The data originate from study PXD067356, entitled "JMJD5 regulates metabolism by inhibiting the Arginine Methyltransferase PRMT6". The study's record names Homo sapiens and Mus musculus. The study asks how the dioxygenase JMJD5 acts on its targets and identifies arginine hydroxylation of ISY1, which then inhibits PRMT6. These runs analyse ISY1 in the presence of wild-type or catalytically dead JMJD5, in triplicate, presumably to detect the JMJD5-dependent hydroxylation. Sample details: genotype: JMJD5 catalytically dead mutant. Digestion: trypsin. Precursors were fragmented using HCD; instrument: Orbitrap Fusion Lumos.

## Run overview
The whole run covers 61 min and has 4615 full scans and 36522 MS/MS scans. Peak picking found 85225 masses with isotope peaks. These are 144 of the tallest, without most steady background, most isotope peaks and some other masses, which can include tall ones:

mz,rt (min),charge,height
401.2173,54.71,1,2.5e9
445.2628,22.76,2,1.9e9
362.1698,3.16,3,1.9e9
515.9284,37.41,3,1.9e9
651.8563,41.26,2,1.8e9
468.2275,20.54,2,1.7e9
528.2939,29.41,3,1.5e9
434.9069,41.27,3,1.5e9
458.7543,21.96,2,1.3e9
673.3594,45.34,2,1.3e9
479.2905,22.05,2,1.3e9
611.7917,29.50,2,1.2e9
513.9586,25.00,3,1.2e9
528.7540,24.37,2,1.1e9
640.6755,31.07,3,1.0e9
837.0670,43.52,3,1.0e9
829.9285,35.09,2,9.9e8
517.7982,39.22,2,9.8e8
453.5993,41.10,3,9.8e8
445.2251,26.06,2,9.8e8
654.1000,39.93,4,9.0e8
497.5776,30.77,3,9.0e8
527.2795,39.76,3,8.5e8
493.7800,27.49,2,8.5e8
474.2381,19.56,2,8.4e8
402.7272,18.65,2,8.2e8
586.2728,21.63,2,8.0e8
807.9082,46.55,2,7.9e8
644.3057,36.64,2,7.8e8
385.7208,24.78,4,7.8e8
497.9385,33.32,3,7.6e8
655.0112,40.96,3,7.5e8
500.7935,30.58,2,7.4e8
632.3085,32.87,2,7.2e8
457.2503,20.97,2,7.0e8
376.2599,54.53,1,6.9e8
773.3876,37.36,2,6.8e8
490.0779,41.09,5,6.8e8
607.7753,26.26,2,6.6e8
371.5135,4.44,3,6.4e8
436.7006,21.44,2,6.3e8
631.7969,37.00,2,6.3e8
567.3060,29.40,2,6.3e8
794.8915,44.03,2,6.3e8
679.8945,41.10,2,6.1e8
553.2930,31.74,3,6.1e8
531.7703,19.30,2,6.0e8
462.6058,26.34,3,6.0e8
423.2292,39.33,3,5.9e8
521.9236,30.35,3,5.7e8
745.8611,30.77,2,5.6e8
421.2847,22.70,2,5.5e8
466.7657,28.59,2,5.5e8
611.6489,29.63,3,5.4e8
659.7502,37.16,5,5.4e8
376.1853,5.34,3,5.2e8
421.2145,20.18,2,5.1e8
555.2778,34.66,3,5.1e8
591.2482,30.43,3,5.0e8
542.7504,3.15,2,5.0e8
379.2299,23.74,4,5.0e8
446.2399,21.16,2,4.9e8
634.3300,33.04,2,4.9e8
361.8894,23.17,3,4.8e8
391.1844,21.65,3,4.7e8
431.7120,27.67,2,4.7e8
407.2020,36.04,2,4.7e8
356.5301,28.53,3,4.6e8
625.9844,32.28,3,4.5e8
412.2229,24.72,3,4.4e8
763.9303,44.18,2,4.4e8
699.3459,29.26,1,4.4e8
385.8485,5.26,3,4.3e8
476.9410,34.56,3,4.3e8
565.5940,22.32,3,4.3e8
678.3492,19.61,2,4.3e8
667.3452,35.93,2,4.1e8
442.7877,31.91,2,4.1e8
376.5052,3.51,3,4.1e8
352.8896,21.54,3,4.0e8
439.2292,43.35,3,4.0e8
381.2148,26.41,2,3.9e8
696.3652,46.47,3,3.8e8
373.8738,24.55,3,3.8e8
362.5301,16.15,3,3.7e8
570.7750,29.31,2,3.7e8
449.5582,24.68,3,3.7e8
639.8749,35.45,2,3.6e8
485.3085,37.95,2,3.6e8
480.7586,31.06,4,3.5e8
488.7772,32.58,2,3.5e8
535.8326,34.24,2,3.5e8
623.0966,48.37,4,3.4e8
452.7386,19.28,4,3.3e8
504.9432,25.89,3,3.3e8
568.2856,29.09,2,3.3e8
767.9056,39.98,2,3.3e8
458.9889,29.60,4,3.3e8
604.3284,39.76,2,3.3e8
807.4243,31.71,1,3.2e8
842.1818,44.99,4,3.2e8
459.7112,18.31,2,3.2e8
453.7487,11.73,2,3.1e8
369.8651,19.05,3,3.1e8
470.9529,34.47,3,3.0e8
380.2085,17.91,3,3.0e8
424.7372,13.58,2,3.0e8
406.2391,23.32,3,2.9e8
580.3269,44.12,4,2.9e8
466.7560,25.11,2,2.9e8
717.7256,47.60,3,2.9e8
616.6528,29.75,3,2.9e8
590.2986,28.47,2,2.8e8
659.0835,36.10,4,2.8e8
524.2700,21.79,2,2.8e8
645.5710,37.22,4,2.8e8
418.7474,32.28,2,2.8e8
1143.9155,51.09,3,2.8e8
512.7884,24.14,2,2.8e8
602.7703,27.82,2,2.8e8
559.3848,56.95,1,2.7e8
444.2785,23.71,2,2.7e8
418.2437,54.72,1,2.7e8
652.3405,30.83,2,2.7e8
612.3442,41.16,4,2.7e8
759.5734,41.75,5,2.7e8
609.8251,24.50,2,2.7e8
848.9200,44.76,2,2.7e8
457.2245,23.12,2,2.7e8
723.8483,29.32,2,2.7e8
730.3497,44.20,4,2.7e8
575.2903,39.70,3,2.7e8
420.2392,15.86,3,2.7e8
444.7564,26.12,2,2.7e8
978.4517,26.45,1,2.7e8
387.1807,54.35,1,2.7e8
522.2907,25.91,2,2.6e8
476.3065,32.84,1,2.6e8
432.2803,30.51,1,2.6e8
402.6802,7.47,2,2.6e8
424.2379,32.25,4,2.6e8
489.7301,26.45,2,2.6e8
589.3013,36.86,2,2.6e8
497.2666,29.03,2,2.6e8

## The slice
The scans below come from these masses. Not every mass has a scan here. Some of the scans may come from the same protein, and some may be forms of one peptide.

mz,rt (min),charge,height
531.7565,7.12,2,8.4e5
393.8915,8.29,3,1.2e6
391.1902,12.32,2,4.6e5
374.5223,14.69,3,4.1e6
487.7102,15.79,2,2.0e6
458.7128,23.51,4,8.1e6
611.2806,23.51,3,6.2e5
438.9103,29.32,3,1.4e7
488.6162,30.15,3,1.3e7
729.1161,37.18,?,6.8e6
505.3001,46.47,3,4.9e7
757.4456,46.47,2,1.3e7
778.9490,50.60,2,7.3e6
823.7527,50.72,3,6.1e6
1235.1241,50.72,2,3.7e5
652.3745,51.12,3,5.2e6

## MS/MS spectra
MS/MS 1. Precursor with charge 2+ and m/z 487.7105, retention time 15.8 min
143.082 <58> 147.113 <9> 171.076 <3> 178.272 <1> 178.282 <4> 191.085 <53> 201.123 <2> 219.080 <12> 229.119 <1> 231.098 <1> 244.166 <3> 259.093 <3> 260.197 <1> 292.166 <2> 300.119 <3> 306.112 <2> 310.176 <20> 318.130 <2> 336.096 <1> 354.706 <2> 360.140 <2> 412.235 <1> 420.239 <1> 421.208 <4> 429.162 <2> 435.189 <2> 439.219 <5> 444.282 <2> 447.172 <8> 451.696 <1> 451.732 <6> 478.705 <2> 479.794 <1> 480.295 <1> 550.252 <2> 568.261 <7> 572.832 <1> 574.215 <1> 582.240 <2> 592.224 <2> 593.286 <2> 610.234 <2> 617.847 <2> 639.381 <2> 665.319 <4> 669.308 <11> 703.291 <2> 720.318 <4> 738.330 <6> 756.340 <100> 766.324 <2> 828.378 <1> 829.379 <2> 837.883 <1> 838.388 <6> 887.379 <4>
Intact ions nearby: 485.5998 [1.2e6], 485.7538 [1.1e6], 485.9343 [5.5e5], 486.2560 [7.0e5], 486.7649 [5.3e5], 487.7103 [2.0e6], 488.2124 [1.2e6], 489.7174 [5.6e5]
Identified fragments:
mz,ion
756.340,y6
191.085,a2
310.176,y2
219.080,b2
669.308,y5
147.113,y1
447.172,STEE internal
568.261,y4
738.330,y6-H2O
439.219,y3
887.379,y7
421.208,y3-H2O
259.093,EE internal
300.119,STE-H2O internal
306.112,b3
550.252,y4-H2O
318.130,STE internal
292.166,y2-H2O
435.189,y7-H2O++
478.705,p-H2O++
360.140,TEE internal
231.098,TE internal
Candidate sequences:
1) SMSTEEYK (confidence 99%)

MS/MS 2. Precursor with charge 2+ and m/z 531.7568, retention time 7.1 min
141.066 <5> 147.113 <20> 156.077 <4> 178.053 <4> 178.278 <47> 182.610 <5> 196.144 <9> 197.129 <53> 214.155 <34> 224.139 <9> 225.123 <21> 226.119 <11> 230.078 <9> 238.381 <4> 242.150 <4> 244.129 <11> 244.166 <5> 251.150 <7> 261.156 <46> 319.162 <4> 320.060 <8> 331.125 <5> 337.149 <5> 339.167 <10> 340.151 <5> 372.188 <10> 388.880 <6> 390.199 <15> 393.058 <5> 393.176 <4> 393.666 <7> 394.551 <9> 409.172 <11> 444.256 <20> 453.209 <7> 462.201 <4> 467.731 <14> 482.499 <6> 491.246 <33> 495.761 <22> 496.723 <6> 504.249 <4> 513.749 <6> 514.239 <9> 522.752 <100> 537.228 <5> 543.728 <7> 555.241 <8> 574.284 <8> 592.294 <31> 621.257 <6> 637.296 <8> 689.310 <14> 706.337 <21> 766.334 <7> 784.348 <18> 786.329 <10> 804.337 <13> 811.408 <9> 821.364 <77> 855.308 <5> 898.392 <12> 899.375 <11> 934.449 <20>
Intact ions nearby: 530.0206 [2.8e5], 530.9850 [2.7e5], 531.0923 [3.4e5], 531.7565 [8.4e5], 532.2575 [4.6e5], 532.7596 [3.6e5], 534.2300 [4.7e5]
Identified fragments:
mz,ion
522.752,p-H2O++
821.364,y7
261.156,y2
214.155,a2
491.246,y4
592.294,y5
706.337,y6
225.123,b2-NH3
147.113,y1
934.449,y8
784.348,b7-H2O
390.199,y3
467.731,y8++
689.310,y6-NH3
804.337,y7-NH3
898.392,b8-H2O
244.129,y2-NH3
899.375,b8-NH3
339.167,b3-H2O
372.188,y3-H2O
230.078,DN internal
224.139,b2-H2O
555.241,b5-NH3
574.284,y5-H2O
453.209,b4-H2O
331.125,DNT internal
340.151,b3-NH3
242.150,b2
Candidate sequences:
1) QLDNTTENK (confidence 99%)

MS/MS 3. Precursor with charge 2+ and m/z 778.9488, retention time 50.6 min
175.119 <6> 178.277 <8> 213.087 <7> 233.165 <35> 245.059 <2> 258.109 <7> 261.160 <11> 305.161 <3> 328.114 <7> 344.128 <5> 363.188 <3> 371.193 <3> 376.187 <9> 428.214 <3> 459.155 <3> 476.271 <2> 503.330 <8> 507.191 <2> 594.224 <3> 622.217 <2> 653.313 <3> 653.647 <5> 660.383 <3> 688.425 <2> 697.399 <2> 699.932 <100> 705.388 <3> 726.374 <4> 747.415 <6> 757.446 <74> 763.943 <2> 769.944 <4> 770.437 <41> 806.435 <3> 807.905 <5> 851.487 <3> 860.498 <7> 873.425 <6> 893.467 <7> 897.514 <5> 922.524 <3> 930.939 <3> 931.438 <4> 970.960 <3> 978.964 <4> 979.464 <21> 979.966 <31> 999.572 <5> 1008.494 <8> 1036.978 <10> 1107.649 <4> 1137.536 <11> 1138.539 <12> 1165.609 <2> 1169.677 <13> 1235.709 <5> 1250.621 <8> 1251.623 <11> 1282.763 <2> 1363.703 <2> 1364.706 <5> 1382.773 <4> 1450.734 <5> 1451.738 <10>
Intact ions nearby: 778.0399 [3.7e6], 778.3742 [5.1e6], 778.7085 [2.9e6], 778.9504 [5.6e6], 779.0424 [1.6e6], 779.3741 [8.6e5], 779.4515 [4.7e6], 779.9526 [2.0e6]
Identified fragments:
mz,ion
699.932,y12++
770.437,p-NH3++
1169.677,y10-NH3
258.109,b2
860.498,y7
747.415,y6
175.119,y1
1235.709,b11
999.572,y8-NH3
897.514,b8
1107.649,b10
1382.773,b12
769.944,p-H2O++
660.383,y5
428.214,b4
371.193,b3
305.161,y2-NH3
1282.763,y11-NH3
697.399,b6
Candidate sequences:
1) (+43.01)-DVIGLRISPLQFR (confidence 70%)

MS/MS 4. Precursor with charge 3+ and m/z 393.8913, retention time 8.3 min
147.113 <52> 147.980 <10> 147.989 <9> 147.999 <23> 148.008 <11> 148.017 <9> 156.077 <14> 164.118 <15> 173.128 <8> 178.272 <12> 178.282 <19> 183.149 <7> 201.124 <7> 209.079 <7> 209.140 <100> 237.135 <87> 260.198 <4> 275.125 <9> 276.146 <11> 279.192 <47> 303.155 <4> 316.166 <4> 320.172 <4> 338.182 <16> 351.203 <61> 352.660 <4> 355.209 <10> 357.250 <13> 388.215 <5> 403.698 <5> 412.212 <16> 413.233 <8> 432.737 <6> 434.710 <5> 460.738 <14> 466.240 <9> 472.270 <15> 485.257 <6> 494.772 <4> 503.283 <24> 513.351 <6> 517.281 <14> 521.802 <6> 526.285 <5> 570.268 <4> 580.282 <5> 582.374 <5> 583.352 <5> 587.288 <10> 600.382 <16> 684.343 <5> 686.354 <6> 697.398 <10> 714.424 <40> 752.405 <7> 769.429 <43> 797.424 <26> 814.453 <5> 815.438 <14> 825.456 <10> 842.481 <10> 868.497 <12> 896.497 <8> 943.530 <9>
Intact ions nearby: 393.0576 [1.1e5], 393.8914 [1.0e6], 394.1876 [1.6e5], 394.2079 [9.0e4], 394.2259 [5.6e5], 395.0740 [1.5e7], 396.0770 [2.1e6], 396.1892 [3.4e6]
Identified fragments:
mz,ion
209.140,a2
237.135,b2
147.113,y1
714.424,y6
412.212,b7++
600.382,y5
338.182,b3
472.270,y8++
517.281,b9++
460.738,b8++
357.250,y3
842.481,y7
697.398,y6-NH3
825.456,y7-NH3
943.530,y8
466.240,b4
413.233,y7-NH3++
173.128,VT-CO internal
201.124,VT internal
513.351,y4
521.802,y9++
580.282,b5
403.698,b7-NH3++
582.374,y5-H2O
583.352,y5-NH3
388.215,p-NH3+++
320.172,b3-H2O
260.198,y2
Candidate sequences:
1) HVTQNSRPLK (confidence 99%)

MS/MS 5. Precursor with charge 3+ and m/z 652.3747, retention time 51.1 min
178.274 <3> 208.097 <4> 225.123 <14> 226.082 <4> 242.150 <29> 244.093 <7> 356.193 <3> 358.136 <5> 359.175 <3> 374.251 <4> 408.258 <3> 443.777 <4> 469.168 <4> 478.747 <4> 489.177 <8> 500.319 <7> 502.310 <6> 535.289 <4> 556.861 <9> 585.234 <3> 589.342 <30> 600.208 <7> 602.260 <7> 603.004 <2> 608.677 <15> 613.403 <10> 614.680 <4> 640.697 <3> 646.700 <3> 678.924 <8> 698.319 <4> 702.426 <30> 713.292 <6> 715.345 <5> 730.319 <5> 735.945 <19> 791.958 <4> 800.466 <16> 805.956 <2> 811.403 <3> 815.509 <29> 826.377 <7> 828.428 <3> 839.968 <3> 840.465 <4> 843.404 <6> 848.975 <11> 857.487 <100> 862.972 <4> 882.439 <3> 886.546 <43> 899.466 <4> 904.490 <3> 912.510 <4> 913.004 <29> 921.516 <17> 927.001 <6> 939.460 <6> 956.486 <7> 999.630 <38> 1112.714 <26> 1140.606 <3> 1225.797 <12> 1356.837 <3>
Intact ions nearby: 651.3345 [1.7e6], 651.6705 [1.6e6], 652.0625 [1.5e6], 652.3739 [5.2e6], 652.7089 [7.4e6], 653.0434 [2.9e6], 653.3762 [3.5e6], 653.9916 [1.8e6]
Identified fragments:
mz,ion
857.487,y15++
886.546,y8
999.630,y9
589.342,y5
702.426,y6
815.509,y7
242.150,b2
913.004,y16-NH3++
1112.714,y10
735.945,y13++
921.516,y16++
800.466,y14++
225.123,b2-NH3
1225.797,y11
848.975,y15-NH3++
613.403,y11++
556.861,y10++
678.924,y12++
489.177,NENM internal
244.093,NE internal
500.319,y9++
826.377,b7-NH3
956.486,b8
502.310,y4
939.460,b8-NH3
843.404,b7
713.292,b6-NH3
730.319,b6
358.136,NEN internal
912.510,y16-H2O++
791.958,y14-NH3++
226.082,NE-H2O internal
374.251,y3
443.777,y8++
614.680,y16+++
1356.837,y12
408.258,y7++
356.193,b3
359.175,NML internal
646.700,p-NH3+++
1140.606,b10
Candidate sequences:
1) IQNENMLLLALLSQARK (confidence 99%)

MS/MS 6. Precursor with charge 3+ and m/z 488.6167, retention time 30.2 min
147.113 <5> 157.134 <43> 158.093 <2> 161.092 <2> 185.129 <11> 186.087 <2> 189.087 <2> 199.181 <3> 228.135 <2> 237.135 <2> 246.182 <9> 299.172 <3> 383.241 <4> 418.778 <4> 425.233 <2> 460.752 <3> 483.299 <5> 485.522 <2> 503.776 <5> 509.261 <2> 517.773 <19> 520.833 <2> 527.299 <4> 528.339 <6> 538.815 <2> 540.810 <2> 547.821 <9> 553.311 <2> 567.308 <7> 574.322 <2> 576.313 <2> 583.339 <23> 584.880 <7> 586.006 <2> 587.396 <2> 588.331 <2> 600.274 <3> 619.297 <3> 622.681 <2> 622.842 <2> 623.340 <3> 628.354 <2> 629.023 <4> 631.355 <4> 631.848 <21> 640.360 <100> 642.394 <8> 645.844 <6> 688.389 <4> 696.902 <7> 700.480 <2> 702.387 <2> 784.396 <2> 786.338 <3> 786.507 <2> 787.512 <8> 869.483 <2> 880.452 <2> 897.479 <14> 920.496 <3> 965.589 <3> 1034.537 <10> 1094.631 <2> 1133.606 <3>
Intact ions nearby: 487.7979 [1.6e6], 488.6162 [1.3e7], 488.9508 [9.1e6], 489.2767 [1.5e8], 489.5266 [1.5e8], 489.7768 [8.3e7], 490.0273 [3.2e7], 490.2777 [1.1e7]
Identified fragments:
mz,ion
640.360,y11++
157.134,a2
583.339,y10++
631.848,y11-NH3++
185.129,b2
547.821,y9++
246.182,y2
696.902,y12++
147.113,y1
483.299,y8++
383.241,y3
631.355,y11-H2O++
688.389,y12-NH3++
418.778,y7++
299.172,b3
965.589,y8
1094.631,y9
158.093,NA-CO internal
228.135,LN internal
186.087,NA internal
538.815,y9-H2O++
237.135,HV internal
Candidate sequences:
1) ALNAEEARLLHVK (confidence 99%)

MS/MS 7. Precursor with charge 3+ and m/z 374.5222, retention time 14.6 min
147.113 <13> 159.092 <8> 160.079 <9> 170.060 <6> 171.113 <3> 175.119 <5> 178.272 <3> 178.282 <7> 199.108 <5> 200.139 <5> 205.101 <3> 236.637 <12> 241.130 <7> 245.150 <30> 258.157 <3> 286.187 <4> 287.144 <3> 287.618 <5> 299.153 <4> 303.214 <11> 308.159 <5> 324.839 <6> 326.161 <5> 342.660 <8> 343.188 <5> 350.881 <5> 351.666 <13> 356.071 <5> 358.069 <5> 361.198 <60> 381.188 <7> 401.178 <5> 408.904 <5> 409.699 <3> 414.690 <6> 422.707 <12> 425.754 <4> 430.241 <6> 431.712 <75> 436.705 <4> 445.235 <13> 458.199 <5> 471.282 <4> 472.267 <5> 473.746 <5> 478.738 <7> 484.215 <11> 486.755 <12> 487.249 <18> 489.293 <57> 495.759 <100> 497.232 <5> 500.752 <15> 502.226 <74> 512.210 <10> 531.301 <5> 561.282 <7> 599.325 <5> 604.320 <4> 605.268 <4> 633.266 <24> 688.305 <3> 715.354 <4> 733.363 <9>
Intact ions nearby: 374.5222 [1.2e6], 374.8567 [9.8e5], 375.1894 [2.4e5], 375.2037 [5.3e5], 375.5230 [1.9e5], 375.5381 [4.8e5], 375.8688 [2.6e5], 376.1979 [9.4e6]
Identified fragments:
mz,ion
495.759,y7++
502.226,TRED internal
361.198,a3
489.293,y3
245.150,y3++
633.266,b5
487.249,y7-NH3++
445.235,y6++
147.113,y1
486.755,y7-H2O++
236.637,y3-NH3++
303.214,y2
733.363,y5
159.092,immonium W
561.282,p++
343.188,WR internal
401.178,RED internal
472.267,y3-NH3
715.354,y5-H2O
471.282,y3-H2O
604.320,y4
286.187,y2-NH3
605.268,a5
205.101,a2
258.157,TR internal
Candidate sequences:
1) MTREDWRK (confidence 99%)

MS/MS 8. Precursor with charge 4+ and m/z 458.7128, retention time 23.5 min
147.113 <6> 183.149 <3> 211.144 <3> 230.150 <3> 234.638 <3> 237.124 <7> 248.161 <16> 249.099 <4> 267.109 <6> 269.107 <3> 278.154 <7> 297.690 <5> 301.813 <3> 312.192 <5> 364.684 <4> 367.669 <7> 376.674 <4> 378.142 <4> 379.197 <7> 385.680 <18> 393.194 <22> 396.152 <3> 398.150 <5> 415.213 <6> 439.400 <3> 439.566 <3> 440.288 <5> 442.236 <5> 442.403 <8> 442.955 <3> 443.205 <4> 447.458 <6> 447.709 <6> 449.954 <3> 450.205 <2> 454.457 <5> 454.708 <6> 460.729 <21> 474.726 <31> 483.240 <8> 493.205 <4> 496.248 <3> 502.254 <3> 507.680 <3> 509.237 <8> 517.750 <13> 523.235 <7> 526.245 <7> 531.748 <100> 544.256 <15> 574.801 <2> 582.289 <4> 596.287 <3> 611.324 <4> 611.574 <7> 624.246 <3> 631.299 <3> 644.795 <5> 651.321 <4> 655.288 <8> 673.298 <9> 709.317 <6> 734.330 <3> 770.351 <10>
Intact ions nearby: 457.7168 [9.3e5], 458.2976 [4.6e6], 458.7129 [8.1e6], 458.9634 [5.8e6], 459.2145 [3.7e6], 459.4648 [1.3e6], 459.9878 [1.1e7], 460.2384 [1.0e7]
Identified fragments:
mz,ion
531.748,b8++
474.726,b7++
393.194,b6++
385.680,y6++
544.256,y4
770.351,y6
673.298,y5
655.288,y5-H2O
523.235,b8-NH3++
278.154,y2
526.245,y4-H2O
147.113,y1
454.708,p-NH3++++ iso1
415.213,y3
709.317,b11++
267.109,EH internal
454.457,p-NH3++++
644.795,b10++
398.150,EHM internal
249.099,EH-H2O internal
493.205,PEEH internal
376.674,y6-H2O++
364.684,b5++
378.142,EEH-H2O internal
269.107,HM internal
396.152,EEH internal
624.246,PEEHM internal
Candidate sequences:
1) RDRWNGYNPEEHMK (confidence 99%)

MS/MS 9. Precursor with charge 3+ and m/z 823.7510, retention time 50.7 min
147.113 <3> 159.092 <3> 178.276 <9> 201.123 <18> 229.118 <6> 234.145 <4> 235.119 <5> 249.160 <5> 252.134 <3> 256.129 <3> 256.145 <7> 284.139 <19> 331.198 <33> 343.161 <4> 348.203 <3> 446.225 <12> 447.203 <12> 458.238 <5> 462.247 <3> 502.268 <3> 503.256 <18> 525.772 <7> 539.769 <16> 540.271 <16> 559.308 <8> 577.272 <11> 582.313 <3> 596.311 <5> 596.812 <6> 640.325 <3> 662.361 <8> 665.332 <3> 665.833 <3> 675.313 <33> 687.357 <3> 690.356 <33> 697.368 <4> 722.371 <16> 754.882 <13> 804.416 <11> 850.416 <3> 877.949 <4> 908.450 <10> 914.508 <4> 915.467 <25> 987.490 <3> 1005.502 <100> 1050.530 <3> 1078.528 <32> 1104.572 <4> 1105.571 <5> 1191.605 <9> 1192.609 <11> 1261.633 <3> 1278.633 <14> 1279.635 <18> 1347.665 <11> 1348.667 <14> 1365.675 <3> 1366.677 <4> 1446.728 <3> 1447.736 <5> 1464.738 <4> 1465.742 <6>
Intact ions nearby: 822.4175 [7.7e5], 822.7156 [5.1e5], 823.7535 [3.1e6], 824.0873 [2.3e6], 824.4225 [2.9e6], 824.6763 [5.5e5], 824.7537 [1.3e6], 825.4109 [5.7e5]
Identified fragments:
mz,ion
1005.502,y8
690.356,b6
675.313,PWYID internal
331.198,y3
1078.528,b9
915.467,b8
284.139,PW internal
201.123,a2
503.256,y8++
540.271,b9++ iso1
539.769,b9++
722.371,y6
1348.667,b12-H2O iso1
447.203,PWY internal
446.225,y4
577.272,b5
1192.609,b10 iso1
1347.665,b12-H2O
908.450,y7
1191.605,b10
559.308,y5
662.361,a6
256.145,PW-CO internal
1465.742,b13 iso1
229.118,b2
596.812,b10++ iso1
596.311,b10++
235.119,PH internal
458.238,b8++
1105.571,y9 iso1
1104.572,y9
1464.738,b13
343.161,b3
234.145,y2
1366.677,b12 iso1
147.113,y1
462.247,INPH internal
1050.530,a9
687.357,y12-H2O++
987.490,y8-H2O
348.203,PHI internal
1446.728,b13-H2O
502.268,IPQY internal
1365.675,b12
159.092,immonium W
Candidate sequences:
1) DINPHIPQYISSVPWYIDPSK (confidence 99%)

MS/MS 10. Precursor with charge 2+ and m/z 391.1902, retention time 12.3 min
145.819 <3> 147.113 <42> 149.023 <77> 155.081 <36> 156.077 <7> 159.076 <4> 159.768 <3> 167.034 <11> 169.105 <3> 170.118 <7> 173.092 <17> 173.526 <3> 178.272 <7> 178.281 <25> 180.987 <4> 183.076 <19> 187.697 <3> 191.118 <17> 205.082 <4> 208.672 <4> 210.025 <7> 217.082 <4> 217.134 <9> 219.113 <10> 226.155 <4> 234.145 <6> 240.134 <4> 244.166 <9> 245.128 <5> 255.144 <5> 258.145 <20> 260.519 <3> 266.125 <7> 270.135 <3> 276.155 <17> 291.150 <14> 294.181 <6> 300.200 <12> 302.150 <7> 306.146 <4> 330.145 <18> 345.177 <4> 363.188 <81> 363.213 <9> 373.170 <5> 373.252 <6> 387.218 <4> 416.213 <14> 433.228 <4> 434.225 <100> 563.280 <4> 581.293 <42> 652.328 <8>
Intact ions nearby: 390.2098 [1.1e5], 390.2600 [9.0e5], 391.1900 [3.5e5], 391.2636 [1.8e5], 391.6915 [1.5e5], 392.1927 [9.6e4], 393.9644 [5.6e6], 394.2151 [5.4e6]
Identified fragments:
mz,ion
434.225,y4
363.188,y3
147.113,y1
581.293,y5
258.145,y2-H2O
183.076,b2-H2O
330.145,b3-H2O
276.155,y2
173.092,a2
191.118,AF-CO internal
416.213,y4-H2O
291.150,y5++
219.113,AF internal
652.328,y6
563.280,y5-H2O
345.177,y3-H2O
217.082,SE internal
306.146,FAS internal
159.076,AS internal
Candidate sequences:
1) EAFASEK (confidence 99%)

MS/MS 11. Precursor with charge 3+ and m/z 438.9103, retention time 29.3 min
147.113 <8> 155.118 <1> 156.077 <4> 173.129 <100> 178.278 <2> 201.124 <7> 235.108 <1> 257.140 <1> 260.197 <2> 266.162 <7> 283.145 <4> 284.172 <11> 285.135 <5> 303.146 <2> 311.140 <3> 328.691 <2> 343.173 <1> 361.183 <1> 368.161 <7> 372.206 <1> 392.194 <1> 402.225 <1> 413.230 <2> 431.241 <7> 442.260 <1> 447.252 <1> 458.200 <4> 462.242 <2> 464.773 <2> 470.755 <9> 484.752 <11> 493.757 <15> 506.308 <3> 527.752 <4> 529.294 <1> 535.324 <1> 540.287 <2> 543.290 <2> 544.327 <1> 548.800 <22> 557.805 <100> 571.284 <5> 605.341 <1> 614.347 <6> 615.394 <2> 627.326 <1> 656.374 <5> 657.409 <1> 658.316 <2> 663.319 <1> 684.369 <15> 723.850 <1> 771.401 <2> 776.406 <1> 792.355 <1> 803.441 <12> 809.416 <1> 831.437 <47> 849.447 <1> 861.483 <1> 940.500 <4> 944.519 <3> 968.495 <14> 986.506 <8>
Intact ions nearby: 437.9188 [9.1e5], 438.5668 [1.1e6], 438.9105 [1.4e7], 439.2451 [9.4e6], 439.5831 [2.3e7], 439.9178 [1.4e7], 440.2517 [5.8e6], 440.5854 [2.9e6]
Identified fragments:
mz,ion
173.129,a2
557.805,y9++
548.800,y9-H2O++
284.172,y2
147.113,y1
201.124,b2
266.162,y2-H2O
431.241,y3
614.347,y10++
285.135,FH internal
458.200,GERD internal
771.401,b7
464.773,y7++
658.316,b6
543.290,b5
413.230,y3-H2O
257.140,FH-CO internal
529.294,y8++
544.327,y4
605.341,y10-H2O++
657.409,y5
343.173,GER internal
372.206,y9+++
Candidate sequences:
1) SIGERDLIFHK (confidence 99%)

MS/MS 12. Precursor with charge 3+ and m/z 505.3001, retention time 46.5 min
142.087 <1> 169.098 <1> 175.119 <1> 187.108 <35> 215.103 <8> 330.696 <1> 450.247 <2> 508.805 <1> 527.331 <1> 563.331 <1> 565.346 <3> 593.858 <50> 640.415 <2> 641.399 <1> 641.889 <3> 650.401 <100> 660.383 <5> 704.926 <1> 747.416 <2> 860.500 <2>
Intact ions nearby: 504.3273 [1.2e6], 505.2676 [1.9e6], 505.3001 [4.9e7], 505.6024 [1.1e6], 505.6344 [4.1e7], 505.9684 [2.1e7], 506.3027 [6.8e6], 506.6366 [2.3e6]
Identified fragments:
mz,ion
650.401,y11++
593.858,y10++
187.108,a2
215.103,b2
660.383,y5
565.346,y9++
641.889,y11-NH3++
450.247,y3
747.416,y6
860.500,y7
330.696,y5++
175.119,y1
563.331,y4
508.805,y8++
641.399,y11-H2O++
Candidate sequences:
1) DVIGLRISPLQFR (confidence 99%)

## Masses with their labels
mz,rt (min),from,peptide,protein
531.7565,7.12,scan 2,QLDNTTENK,RESF1
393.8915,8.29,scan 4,HVTQNSRPLK,RESF1
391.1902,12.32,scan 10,EAFASEK,TIMELESS
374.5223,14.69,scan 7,MTREDWRK,SLU7
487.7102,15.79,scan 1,SMSTEEYK,RESF1
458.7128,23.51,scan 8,RDRWNGYNPEEHMK,SLU7
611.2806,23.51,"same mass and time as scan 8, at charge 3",RDRWNGYNPEEHMK,SLU7
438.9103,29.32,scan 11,SIGERDLIFHK,TIMELESS
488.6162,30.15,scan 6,ALNAEEARLLHVK,SLU7
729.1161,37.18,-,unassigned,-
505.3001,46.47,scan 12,DVIGLRISPLQFR,COPA
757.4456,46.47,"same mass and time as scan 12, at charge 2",DVIGLRISPLQFR,COPA
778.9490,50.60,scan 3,(+43.01)-DVIGLRISPLQFR (uncertain),"COPA, if the peptide is right"
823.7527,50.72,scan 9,DINPHIPQYISSVPWYIDPSK,SLU7
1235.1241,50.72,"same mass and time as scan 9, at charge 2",DINPHIPQYISSVPWYIDPSK,SLU7
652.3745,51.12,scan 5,IQNENMLLLALLSQARK,RESF1

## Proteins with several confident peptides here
- Scans 1, 2, 4 and 5: 4 peptides of Retroelement silencing factor 1 (RESF1, Q9HCM1). These scans cover residues 567-574, 577-593, 942-950 and 1326-1335 of its 1747 residues.
- Scans 6, 7, 8 and 9: 4 peptides of Pre-mRNA-splicing factor SLU7 (SLU7, O95391). These scans cover residues 28-35, 58-78, 167-180 and 528-540 of its 586 residues.
- Scans 10 and 11: 2 peptides of Protein timeless homolog (TIMELESS, Q9UNS1). These scans cover residues 122-128 and 289-299 of its 1208 residues.